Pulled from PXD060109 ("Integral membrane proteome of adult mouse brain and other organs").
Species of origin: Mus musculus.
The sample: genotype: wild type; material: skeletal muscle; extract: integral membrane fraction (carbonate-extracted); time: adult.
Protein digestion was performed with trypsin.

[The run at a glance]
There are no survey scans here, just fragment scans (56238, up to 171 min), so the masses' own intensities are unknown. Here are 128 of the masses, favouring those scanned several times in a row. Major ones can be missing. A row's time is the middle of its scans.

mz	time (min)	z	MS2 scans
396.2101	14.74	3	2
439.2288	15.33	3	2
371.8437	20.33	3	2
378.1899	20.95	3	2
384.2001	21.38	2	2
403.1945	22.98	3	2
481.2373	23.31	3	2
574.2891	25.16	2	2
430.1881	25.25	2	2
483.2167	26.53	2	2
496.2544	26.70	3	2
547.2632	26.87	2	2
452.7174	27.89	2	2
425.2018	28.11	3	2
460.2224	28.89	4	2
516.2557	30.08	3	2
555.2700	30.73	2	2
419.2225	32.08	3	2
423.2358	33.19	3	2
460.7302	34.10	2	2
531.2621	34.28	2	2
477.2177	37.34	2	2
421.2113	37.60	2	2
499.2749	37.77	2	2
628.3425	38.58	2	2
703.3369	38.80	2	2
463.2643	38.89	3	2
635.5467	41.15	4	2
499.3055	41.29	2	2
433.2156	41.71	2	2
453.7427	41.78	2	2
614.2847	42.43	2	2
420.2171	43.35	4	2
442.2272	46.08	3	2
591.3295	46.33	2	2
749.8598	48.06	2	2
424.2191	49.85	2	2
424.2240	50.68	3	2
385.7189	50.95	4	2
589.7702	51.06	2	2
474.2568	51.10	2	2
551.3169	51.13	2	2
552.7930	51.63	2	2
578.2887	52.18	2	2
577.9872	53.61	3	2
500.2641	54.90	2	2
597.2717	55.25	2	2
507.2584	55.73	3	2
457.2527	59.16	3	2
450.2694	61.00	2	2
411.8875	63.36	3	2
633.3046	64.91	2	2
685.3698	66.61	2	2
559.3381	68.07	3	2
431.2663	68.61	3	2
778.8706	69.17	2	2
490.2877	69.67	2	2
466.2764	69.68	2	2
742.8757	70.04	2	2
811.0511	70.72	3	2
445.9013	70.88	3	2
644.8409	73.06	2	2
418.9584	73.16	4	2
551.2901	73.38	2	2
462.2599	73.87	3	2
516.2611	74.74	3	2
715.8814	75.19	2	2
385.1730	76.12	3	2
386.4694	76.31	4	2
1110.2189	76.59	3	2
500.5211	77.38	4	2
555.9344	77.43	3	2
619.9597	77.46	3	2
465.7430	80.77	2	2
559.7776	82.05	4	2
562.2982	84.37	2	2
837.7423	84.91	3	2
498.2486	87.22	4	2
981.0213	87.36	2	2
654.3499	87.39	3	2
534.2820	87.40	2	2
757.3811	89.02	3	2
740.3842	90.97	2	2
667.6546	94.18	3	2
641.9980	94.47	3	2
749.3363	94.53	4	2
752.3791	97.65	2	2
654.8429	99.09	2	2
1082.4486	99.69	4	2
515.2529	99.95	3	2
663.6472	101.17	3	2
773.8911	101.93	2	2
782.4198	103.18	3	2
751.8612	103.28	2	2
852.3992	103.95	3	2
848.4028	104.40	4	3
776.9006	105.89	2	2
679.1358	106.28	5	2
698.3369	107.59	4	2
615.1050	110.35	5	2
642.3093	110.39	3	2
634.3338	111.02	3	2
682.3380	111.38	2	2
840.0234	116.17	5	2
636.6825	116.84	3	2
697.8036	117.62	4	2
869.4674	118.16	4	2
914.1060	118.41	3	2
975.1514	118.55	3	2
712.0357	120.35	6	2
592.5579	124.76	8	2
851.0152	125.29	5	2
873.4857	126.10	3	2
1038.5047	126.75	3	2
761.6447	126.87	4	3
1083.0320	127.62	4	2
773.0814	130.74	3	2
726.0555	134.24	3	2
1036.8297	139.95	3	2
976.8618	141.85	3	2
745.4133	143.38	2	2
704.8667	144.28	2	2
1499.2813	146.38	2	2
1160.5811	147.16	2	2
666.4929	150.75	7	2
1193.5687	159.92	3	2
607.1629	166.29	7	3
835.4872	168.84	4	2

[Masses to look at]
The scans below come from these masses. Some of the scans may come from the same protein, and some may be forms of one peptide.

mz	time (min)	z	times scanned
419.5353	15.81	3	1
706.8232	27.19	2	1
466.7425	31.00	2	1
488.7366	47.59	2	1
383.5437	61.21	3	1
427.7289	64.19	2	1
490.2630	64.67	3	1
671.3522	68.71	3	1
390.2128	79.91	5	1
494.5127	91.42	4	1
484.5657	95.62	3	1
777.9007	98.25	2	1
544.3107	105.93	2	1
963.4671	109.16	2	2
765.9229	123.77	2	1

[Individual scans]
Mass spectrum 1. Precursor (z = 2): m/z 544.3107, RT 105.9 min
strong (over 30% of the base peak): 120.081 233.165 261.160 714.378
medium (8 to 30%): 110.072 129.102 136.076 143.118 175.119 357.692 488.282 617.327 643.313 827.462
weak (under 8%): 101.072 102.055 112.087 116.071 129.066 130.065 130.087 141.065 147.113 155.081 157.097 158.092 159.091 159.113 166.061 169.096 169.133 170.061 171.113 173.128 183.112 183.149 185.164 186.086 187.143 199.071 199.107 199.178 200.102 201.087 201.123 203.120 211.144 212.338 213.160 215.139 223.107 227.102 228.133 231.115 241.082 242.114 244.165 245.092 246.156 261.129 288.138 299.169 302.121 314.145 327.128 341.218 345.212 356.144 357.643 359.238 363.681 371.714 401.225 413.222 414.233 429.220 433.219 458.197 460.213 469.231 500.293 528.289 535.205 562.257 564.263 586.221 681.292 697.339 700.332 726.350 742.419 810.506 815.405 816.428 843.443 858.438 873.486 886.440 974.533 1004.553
Hits:
1. LFLPEELAR (0.99)
Fragment annotation:
102.055	imm. E
112.087	imm. R-NH3
120.081	imm. F
158.092	y1-NH3+
175.119	y1+
183.149	int LP-CO
199.107	int PE-CO
211.144	int LP
227.102	int PE
233.165	a2+
246.156	y2+
261.160	b2+
356.144	int PEE
357.692	y6++
359.238	y3+
414.233	y7++
469.231	int LPEE
488.282	y4+
617.327	y5+
714.378	y6+
827.462	y7+
974.533	y8+

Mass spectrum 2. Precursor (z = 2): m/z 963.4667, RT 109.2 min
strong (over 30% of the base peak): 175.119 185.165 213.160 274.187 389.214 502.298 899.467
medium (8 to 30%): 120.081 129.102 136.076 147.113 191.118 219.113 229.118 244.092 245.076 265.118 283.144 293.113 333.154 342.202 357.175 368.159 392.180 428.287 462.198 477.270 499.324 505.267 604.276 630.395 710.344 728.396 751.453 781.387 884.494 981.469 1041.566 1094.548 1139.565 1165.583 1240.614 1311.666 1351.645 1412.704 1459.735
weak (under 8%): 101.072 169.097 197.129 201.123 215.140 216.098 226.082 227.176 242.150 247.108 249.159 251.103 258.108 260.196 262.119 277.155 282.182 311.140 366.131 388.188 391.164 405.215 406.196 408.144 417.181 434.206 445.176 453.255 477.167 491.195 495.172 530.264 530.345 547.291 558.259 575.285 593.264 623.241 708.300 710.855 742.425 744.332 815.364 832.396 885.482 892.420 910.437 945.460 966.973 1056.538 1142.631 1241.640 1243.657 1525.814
Hits:
1. AFNELGEALAEC[Trioxidation]KLDVR (0.90)
Fragment annotation:
120.081	imm. F
175.119	y1+
191.118	a2+
219.113	b2+
258.108	int GEA
274.187	y2+
333.154	b3+
357.175	int NEL
389.214	y3+
391.164	int FNE
434.206	a4+
445.176	b4-NH3+
462.198	b4+
502.298	y4+
558.259	b5-NH3+
575.285	b5+
630.395	y5+
744.332	b7-NH3+
781.387	y6+
815.364	b8-NH3+
832.396	b8+
892.420	y7-H2O+
910.437	y7+
945.460	b9+
981.469	y8+
1094.548	y9+
1165.583	y10+
1351.645	y12+

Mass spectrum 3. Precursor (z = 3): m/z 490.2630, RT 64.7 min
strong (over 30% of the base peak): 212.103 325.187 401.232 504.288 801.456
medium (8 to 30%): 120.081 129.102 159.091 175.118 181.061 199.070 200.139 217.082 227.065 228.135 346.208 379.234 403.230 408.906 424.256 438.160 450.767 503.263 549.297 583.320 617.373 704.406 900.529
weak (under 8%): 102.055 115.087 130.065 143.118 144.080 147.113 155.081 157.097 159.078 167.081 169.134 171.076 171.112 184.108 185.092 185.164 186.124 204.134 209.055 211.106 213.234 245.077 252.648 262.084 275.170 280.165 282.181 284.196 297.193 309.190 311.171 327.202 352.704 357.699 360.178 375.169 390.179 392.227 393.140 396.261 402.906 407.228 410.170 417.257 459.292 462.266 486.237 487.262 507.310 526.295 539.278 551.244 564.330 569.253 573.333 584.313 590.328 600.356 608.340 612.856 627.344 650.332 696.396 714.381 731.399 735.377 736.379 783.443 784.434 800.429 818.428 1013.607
Hits:
1. EDPNLVPSISNKR (0.99)
Fragment annotation:
102.055	a1+
157.097	int PS-CO
167.081	int PS-H2O
175.118	y1+
184.108	int PN-CO
185.092	int PS
200.139	int NL-CO
212.103	int PN
217.082	a2+
227.065	b2-H2O+
228.135	int NL
245.077	b2+
252.648	y4++
309.190	y5++
325.187	int PNL
327.202	int NLV
352.704	y6++
392.227	y7-H2O++
401.232	y7++
408.906	y11+++
417.257	y3+
424.256	int PNLV
438.160	b4-H2O+
450.767	y8++
487.262	y4-NH3+
504.288	y4+
507.310	y9++
551.244	b5-H2O+
564.330	y10++
569.253	b5+
608.340	int PNLVPS
612.856	y11++
617.373	y5+
627.344	int PSISNK
704.406	y6+
783.443	y7-H2O+
784.434	y7-NH3+
801.456	y7+
900.529	y8+
1013.607	y9+

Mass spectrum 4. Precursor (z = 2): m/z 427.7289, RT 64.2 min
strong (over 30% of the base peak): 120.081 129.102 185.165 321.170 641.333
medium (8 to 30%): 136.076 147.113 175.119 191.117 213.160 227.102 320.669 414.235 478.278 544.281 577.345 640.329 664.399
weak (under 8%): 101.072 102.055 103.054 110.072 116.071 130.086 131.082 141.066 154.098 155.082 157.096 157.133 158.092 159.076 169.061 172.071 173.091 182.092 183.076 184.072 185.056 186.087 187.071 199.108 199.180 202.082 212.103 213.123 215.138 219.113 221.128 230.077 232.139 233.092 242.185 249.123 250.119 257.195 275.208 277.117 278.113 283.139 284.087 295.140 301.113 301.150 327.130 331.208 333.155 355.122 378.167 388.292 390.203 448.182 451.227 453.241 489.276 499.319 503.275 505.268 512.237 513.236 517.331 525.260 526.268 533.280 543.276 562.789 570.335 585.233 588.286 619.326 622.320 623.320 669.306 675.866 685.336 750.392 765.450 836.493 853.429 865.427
Hits:
1. NYVFVGR (0.95)
Fragment annotation:
120.081	imm. F
136.076	imm. Y
158.092	y1-NH3+
175.119	y1+
232.139	y2+
250.119	a2+
278.113	b2+
331.208	y3+
478.278	y4+
577.345	y5+
623.320	b5+

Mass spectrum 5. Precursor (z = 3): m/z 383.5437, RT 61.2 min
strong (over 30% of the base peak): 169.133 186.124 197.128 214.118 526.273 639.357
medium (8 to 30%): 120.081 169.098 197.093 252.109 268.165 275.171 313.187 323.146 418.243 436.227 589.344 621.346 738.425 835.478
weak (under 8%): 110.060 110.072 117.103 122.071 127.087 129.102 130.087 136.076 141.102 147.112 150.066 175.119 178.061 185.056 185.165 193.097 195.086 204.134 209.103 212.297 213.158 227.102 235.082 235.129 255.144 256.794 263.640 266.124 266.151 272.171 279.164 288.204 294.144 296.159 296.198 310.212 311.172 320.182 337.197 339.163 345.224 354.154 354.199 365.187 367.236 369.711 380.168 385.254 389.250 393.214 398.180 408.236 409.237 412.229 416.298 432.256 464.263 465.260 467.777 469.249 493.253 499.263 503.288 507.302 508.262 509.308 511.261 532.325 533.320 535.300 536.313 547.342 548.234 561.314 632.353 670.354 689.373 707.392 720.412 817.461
Hits: no reliable match

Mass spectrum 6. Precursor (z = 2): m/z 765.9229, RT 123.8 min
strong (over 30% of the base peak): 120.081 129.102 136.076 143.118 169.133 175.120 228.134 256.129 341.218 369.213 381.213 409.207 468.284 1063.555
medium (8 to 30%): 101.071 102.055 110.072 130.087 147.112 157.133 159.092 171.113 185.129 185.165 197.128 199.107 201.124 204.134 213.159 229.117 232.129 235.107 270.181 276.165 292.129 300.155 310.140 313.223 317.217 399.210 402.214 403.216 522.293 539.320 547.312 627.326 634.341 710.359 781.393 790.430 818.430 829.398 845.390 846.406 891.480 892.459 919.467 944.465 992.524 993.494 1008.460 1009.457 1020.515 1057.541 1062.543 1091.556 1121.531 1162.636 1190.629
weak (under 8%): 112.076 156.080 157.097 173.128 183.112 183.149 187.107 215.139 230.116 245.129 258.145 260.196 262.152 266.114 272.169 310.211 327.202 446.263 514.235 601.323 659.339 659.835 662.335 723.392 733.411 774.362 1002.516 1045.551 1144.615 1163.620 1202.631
Hits: unassigned

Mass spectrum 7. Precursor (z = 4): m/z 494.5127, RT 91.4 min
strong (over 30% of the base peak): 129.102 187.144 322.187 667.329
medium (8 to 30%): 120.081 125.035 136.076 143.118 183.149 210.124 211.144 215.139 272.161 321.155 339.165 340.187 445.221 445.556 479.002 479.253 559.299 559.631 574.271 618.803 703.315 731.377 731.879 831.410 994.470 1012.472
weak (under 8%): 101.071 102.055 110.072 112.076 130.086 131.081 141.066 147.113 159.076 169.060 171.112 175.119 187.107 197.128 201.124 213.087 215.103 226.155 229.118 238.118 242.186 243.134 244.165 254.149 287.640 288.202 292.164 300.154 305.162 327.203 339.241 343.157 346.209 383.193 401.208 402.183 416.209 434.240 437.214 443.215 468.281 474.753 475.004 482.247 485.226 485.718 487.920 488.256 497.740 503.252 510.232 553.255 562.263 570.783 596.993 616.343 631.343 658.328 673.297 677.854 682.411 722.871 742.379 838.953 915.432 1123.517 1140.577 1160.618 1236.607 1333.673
Hits:
1. TGIT[Formyl]LKPLEYKEHDFR (0.75)
2. [Formyl]-TGITLKPLEYKEHDFR (0.10)
Positional isomers that this scan does not fully resolve.
Fragment annotation for the leading candidate:
102.055	imm. E
110.072	imm. H
120.081	imm. F
131.081	a2+
136.076	imm. Y
141.066	b2-H2O+
143.118	int GI-CO
159.076	b2+
171.112	int GI
175.119	y1+
183.149	int PL-CO
211.144	int PL
215.139	int IT[Formyl]-CO
226.155	int KP
242.186	int LK
243.134	int IT[Formyl]
244.165	a3+
254.149	b3-H2O+
272.161	b3+
287.640	y4++
292.164	int YK
300.154	int GIT[Formyl]
305.162	y2-NH3+
322.187	y2+
339.241	int LKP
340.187	int PLE
343.157	y5-H2O++
383.193	b4-H2O+
416.209	y6++
437.214	y3+
445.221	y10+++
445.556	y10+++ iso1
468.281	int T[Formyl]LKP
487.920	y11+++
488.256	y11+++ iso1
497.740	y7++
503.252	int PLEY
510.232	int KEHD
553.255	y8-H2O++
562.263	y8++
574.271	y4+
618.803	y9++
631.343	int PLEYK
658.328	y10-H2O++
667.329	y10++
703.315	y5+
722.871	y11-NH3++
731.377	y11++
731.879	y11++ iso1
831.410	y6+
994.470	y7+
1123.517	y8+
1236.607	y9+

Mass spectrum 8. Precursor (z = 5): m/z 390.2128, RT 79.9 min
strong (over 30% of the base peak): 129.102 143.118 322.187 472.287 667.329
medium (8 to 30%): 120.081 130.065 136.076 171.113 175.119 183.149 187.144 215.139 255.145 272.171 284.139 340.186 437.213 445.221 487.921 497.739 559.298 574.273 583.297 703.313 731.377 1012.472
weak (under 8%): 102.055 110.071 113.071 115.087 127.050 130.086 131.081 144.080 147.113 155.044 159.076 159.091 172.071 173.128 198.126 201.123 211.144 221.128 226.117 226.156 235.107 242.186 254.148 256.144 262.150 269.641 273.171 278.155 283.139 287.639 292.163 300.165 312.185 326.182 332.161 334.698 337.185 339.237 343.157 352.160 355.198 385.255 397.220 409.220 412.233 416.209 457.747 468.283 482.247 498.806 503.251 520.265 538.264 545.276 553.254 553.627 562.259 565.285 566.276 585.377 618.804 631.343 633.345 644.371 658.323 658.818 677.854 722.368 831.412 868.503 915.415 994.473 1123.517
Hits:
1. TGITLKPLEYKEHDFR (0.99)
Fragment annotation:
102.055	imm. E
110.071	imm. H
120.081	imm. F
131.081	a2+
136.076	imm. Y
159.076	b2+
175.119	y1+
235.107	y5+++
254.148	b3-H2O+
287.639	y4++
322.187	y2+
332.161	y7+++
339.237	int LKP
340.186	int PLE
343.157	y5-H2O++
352.160	y5++
355.198	b4-H2O+
416.209	y6++
437.213	y3+
445.221	y10+++
468.283	b5-H2O+
487.921	y11+++
497.739	y7++
503.251	int PLEY
553.254	y8-H2O++
559.298	y13+++
562.259	y8++
574.273	y4+
618.804	y9++
631.343	int PLEYK
658.323	y10-H2O++
658.818	y10-NH3++
667.329	y10++
703.313	y5+
722.368	y11-H2O++
731.377	y11++
831.412	y6+
994.473	y7+
1123.517	y8+
Likely co-fragmented peptide: GNKPWISLPR, 3+, precursor 389.89. Ions: b2+ 172.071, y2+ 272.171, b3+ 300.165, y3+ 385.255, b4+ 397.220, y4+ 472.287, b5+ 583.297, y7+ 868.503

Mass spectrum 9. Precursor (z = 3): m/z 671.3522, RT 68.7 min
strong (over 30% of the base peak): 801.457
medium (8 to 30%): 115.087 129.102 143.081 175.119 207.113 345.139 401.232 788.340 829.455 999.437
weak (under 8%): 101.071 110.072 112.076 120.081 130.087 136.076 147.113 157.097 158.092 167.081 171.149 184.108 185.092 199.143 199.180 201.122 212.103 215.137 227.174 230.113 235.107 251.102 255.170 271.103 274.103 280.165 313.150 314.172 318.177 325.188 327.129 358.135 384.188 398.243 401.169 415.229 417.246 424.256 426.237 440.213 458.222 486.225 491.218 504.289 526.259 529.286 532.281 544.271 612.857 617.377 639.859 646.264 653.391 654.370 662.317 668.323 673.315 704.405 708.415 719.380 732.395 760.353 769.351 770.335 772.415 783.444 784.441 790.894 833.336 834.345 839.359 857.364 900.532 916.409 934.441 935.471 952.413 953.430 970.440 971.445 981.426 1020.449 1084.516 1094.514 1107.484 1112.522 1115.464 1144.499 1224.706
Compared with scan 3, the neutral mass is about 543.27 Da heavier. The peaks in common include that scan's y1+, y4+, y5+, y6+, y7+, y7++, y8+ and y11++. Moved by the same mass: that scan's b2+ to 788.340 (b8+ here), b5+ to 1112.522 (b11+ here).
Hits:
1. AASGT[Formyl]KEDPNLVPSISNKR (0.80)
Fragment annotation:
115.087	a2+
143.081	b2+
157.097	int PS-CO
158.092	y1-NH3+
167.081	int PS-H2O
175.119	y1+
185.092	int PS
201.122	int SI
212.103	b3-H2O+
230.113	b3+
274.103	int SGT[Formyl]
325.188	int PNL
327.129	int DPN
345.139	int ASGT[Formyl]
401.232	y7++
424.256	int PNLV
440.213	int DPNL
491.218	b10-H2O++
504.289	y4+
526.259	b6-H2O+
544.271	b6+
612.857	y11++
617.377	y5+
673.315	b7+
704.405	y6+
770.335	b8-H2O+
783.444	y7-H2O+
788.340	b8+
801.457	y7+
900.532	y8+
971.445	a10+
981.426	b10-H2O+
999.437	b10+
1094.514	b11-H2O+
1112.522	b11+
1224.706	y11+

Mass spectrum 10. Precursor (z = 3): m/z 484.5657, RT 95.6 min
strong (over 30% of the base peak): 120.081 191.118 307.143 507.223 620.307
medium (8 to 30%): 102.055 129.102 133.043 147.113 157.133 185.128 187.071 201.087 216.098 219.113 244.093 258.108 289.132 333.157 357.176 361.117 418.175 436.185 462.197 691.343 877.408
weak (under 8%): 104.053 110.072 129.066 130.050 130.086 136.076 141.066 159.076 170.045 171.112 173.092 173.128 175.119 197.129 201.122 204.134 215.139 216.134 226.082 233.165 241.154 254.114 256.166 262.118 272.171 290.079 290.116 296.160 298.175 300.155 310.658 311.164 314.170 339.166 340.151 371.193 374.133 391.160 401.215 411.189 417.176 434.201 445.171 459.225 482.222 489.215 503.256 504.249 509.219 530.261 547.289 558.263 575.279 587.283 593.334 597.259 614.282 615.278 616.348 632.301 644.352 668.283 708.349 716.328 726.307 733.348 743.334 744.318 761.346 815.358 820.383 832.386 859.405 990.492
Relative to scan 2, the neutral mass is about 474.24 Da lighter. Recurring here: scan 2's b2+, b3+, b4+, b5+ and b8+. Moved by the same mass: scan 2's y6+ to 307.143 (y2+ here), y7+ to 436.185 (y3+ here), y8+ to 507.223 (y4+ here), y9+ to 620.307 (y5+ here), y10+ to 691.343 (y6+ here).
Hits:
1. AFNELGEALAEC[Carbamidomethyl]K (0.99)
Fragment annotation:
102.055	imm. E
120.081	imm. F
129.102	y1-H2O+
130.086	y1-NH3+
133.043	imm. C(cam)
147.113	y1+
157.133	int AL-CO
159.076	int GE-CO
171.112	int LG
173.092	int EA-CO
185.128	int AL
187.071	int GE
191.118	a2+
201.087	int EA
216.098	int NE-CO
219.113	b2+
226.082	int NE-H2O
244.093	int NE
254.114	y4++
256.166	int ALA
258.108	int GEA
262.118	int FN
289.132	y2-H2O+
290.079	int EC[Carbamidomethyl]
290.116	y2-NH3+
296.160	int EAL-H2O
300.155	int ELG
307.143	y2+
310.658	y5++
314.170	int EAL
333.157	b3+
339.166	int NEL-H2O
357.176	int NEL
361.117	int AEC[Carbamidomethyl]
371.193	int LGEA
391.160	int FNE
418.175	y3-H2O+
434.201	a4+
436.185	y3+
445.171	b4-NH3+
462.197	b4+
489.215	y4-H2O+
504.249	int FNEL
507.223	y4+
547.289	a5+
575.279	b5+
615.278	b6-NH3+
620.307	y5+
632.301	b6+
691.343	y6+
733.348	a7+
743.334	b7-H2O+
744.318	b7-NH3+
761.346	b7+
815.358	b8-NH3+
820.383	y7+
832.386	b8+
859.405	y8-H2O+
877.408	y8+
990.492	y9+

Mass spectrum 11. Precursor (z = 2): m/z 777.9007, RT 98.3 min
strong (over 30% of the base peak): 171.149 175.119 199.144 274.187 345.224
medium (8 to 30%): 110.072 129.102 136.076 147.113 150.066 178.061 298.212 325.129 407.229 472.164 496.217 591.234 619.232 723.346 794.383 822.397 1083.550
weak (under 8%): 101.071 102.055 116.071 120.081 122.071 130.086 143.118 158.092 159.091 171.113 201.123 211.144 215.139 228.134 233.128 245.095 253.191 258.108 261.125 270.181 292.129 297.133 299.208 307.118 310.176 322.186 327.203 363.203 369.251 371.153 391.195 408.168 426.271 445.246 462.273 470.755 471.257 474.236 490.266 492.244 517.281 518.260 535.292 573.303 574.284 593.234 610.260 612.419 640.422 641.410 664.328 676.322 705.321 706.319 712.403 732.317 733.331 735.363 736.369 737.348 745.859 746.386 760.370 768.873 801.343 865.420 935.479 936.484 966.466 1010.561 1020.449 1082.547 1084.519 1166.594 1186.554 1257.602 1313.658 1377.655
Hits:
1. VVVAGYTAALNC[Trioxidation]AVR (0.90)
Fragment annotation:
136.076	imm. Y
143.118	int VA-CO
158.092	y1-NH3+
171.113	int VA
171.149	a2+
175.119	y1+
199.144	b2+
228.134	int LN
270.181	int VVA
274.187	y2+
292.129	int AGY
298.212	b3+
327.203	int VVAG
345.224	y3+
369.251	b4+
391.195	int VAGY
426.271	b5+
496.217	y4+
593.234	y5-NH3+
610.260	y5+
706.319	y6-NH3+
723.346	y6+
794.383	y7+
865.420	y8+
966.466	y9+
1186.554	y11+

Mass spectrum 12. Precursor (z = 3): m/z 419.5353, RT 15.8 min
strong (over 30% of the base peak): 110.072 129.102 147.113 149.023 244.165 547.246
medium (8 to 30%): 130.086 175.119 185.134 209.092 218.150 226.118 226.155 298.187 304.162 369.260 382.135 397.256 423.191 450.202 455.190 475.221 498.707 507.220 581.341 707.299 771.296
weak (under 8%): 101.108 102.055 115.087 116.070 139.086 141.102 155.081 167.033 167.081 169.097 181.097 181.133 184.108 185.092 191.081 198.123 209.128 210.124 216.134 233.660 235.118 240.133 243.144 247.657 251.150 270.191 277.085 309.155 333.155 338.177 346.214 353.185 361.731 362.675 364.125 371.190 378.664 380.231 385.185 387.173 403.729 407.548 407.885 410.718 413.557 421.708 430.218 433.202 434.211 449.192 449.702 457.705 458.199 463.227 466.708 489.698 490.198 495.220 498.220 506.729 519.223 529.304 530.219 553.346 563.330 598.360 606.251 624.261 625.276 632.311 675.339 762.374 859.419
Hits:
1. NKM[Oxidation]EIHEDPK (0.99)
Fragment annotation:
101.108	imm. K
102.055	imm. E
110.072	imm. H
129.102	y1-H2O+
130.086	y1-NH3+
147.113	y1+
226.118	b2-NH3+
226.155	y2-H2O+
243.144	b2+
244.165	y2+
364.125	int HED-H2O
382.135	int HED
385.185	b6++
434.211	y7++
449.702	b7++
495.220	int IHED
498.220	b8-H2O++
498.707	b8-NH3++
507.220	b8++
519.223	b4+
632.311	b5+

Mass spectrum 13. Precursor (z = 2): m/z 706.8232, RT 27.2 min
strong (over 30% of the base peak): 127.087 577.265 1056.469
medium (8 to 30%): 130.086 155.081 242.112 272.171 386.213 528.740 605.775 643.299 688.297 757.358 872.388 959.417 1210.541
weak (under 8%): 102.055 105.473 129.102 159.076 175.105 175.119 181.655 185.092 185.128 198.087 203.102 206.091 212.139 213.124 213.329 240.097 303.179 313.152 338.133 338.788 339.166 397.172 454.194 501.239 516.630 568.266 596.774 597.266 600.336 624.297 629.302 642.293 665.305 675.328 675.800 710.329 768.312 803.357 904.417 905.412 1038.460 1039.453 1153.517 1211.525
Hits:
1. TTGPPSDQQDNPR (0.99)
Fragment annotation:
127.087	int GP-CO
155.081	int GP
159.076	int TG
175.105	a2+
175.119	y1+
185.092	b2-H2O+
203.102	b2+
242.112	b3-H2O+
272.171	y2+
339.166	b4-H2O+
386.213	y3+
397.172	int PPSD
501.239	y4+
528.740	y9++
568.266	y10-H2O++
577.265	y10++
596.774	y11-H2O++
597.266	y11-NH3++
605.775	y11++
629.302	y5+
757.358	y6+
872.388	y7+
959.417	y8+
1038.460	y9-H2O+
1039.453	y9-NH3+
1056.469	y9+
1153.517	y10+
1210.541	y11+

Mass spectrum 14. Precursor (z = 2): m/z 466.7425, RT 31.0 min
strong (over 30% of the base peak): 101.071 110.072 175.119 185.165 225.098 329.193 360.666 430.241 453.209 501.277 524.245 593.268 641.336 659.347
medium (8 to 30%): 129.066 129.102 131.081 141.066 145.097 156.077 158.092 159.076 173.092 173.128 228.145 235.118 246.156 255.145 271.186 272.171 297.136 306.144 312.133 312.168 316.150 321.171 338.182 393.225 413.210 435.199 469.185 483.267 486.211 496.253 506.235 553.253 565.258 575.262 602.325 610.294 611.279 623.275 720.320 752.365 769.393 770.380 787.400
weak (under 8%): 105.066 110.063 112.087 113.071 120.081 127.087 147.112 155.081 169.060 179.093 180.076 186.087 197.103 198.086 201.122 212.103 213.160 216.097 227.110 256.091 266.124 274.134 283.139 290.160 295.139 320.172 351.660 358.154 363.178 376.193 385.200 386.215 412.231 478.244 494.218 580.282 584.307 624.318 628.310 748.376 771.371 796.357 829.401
Hits:
1. LVPHQMAH (0.98)
Fragment annotation:
101.071	imm. Q
110.072	imm. H
156.077	y1+
185.165	a2+
213.160	b2+
227.110	y2+
312.133	y5++
358.154	y3+
360.666	y6++
469.185	y4-NH3+
486.211	y4+
623.275	y5+
720.320	y6+
Likely co-fragmented peptide: HSLDASQGTATGPR, 3+, precursor 466.56. Ions: y1+ 175.119, b2+ 225.098, y2+ 272.171, y3+ 329.193, b3+ 338.182, y4+ 430.241, b4+ 453.209, y5+ 501.277, b5+ 524.245, y6+ 602.325, b6+ 611.279, y7+ 659.347, y8+ 787.400, b8+ 796.357

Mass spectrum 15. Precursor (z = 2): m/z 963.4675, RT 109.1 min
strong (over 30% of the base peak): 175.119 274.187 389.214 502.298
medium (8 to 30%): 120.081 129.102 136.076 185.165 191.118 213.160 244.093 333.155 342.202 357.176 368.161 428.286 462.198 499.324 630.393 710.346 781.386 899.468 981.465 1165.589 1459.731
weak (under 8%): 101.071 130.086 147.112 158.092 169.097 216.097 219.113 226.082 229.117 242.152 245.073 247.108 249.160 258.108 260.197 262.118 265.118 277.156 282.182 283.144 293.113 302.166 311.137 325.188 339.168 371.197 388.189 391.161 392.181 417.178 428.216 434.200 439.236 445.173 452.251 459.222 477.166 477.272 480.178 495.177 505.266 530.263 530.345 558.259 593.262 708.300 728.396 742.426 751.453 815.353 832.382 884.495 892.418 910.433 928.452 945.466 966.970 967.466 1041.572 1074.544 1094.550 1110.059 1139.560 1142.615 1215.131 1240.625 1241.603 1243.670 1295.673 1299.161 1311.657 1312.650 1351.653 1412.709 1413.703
Same precursor as scan 2 and at about the same time. Recurring here: that scan's y4+, y5+, y6+, y7+, y8+, y9+, y10+ and y12+.
Hits:
1. AFNELGEALAEC[Trioxidation]KLDVR (0.90)
Fragment annotation:
120.081	imm. F
158.092	y1-NH3+
175.119	y1+
191.118	a2+
216.097	int NE-CO
219.113	b2+
226.082	int NE-H2O
229.117	int LD
244.093	int NE
258.108	int GEA
262.118	int FN
274.187	y2+
333.155	b3+
339.168	int NEL-H2O
357.176	int NEL
389.214	y3+
391.161	int FNE
434.200	a4+
445.173	b4-NH3+
462.198	b4+
480.178	int AEC[Trioxidation]K
502.298	y4+
558.259	b5-NH3+
630.393	y5+
781.386	y6+
815.353	b8-NH3+
832.382	b8+
892.418	y7-H2O+
910.433	y7+
945.466	b9+
981.465	y8+
1094.550	y9+
1165.589	y10+
1351.653	y12+

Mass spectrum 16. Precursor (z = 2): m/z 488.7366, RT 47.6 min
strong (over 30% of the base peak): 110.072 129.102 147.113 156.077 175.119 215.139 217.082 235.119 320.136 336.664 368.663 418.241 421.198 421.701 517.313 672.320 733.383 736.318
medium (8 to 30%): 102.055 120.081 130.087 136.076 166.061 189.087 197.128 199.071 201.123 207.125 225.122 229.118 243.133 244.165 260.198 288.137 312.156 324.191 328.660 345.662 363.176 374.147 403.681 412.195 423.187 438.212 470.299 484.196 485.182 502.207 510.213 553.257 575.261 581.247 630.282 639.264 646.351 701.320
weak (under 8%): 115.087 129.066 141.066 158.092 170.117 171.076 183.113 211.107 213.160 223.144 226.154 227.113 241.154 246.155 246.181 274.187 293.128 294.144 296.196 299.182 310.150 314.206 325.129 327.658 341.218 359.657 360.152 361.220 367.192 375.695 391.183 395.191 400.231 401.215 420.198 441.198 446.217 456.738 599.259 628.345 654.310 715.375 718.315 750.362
Hits:
1. [Formyl]-LVPHQM[Oxidation]AH (0.85)
Fragment annotation:
110.072	imm. H
156.077	y1+
213.160	a2+
223.144	b2-H2O+
227.113	y2+
241.154	b2+
288.137	y5-CH4SO++
310.150	y3-CH4SO+
320.136	y5++
336.664	y6-CH4SO++
360.152	y6-NH3++
363.176	int PHQ
368.663	y6++
374.147	y3+
438.212	y4-CH4SO+
456.738	precursor-CH4SO++
484.196	y4-H2O+
485.182	y4-NH3+
502.207	y4+
510.213	int PHQM[Oxidation]
581.247	int PHQM[Oxidation]A
639.264	y5+
672.320	y6-CH4SO+
736.318	y6+
750.362	b6+

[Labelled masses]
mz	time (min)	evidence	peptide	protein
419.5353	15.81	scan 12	NKM[Oxidation]EIHEDPK	Mybpc2
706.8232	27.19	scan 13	TTGPPSDQQDNPR	Cyb5d2
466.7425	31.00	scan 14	LVPHQMAH	Cox5b
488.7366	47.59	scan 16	[Formyl]-LVPHQM[Oxidation]AH	Cox5b
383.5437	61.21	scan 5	unlabelled	-
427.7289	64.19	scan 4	NYVFVGR	Cyb5d2
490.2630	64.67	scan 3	EDPNLVPSISNKR	Cox5b
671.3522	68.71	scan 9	AASGT[Formyl]KEDPNLVPSISNKR (uncertain)	Cox5b, if the peptide is right
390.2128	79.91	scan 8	TGITLKPLEYKEHDFR	Mybpc2
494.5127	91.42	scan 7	TGIT[Formyl]LKPLEYKEHDFR (site uncertain)	Mybpc2
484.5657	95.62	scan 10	AFNELGEALAEC[Carbamidomethyl]K	Mybpc2
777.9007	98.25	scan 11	VVVAGYTAALNC[Trioxidation]AVR	Mybpc2
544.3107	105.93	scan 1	LFLPEELAR	Cyb5d2
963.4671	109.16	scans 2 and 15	AFNELGEALAEC[Trioxidation]KLDVR	Mybpc2
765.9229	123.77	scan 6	unlabelled	-

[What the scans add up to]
- Scans 1, 4 and 13: 3 peptides of Neuferricin (Cyb5d2, Q5SSH8). These scans cover residues 37-45, 126-132 and 222-234 of its 263 residues.
- Scans 2, 7, 8, 10, 11, 12 and 15: 5 peptides of Myosin-binding protein C, fast-type (Mybpc2, Q5XKE0). These scans cover residues 1025-1040, 1053-1067, 1079-1088 and 1117-1133 of its 1136 residues.
- Scans 3, 14 and 16: 2 peptides of Cytochrome c oxidase subunit 5B, mitochondrial (Cox5b, P19536). These scans cover residues 74-86 and 121-128 of its 128 residues. Scan 9 may belong here too.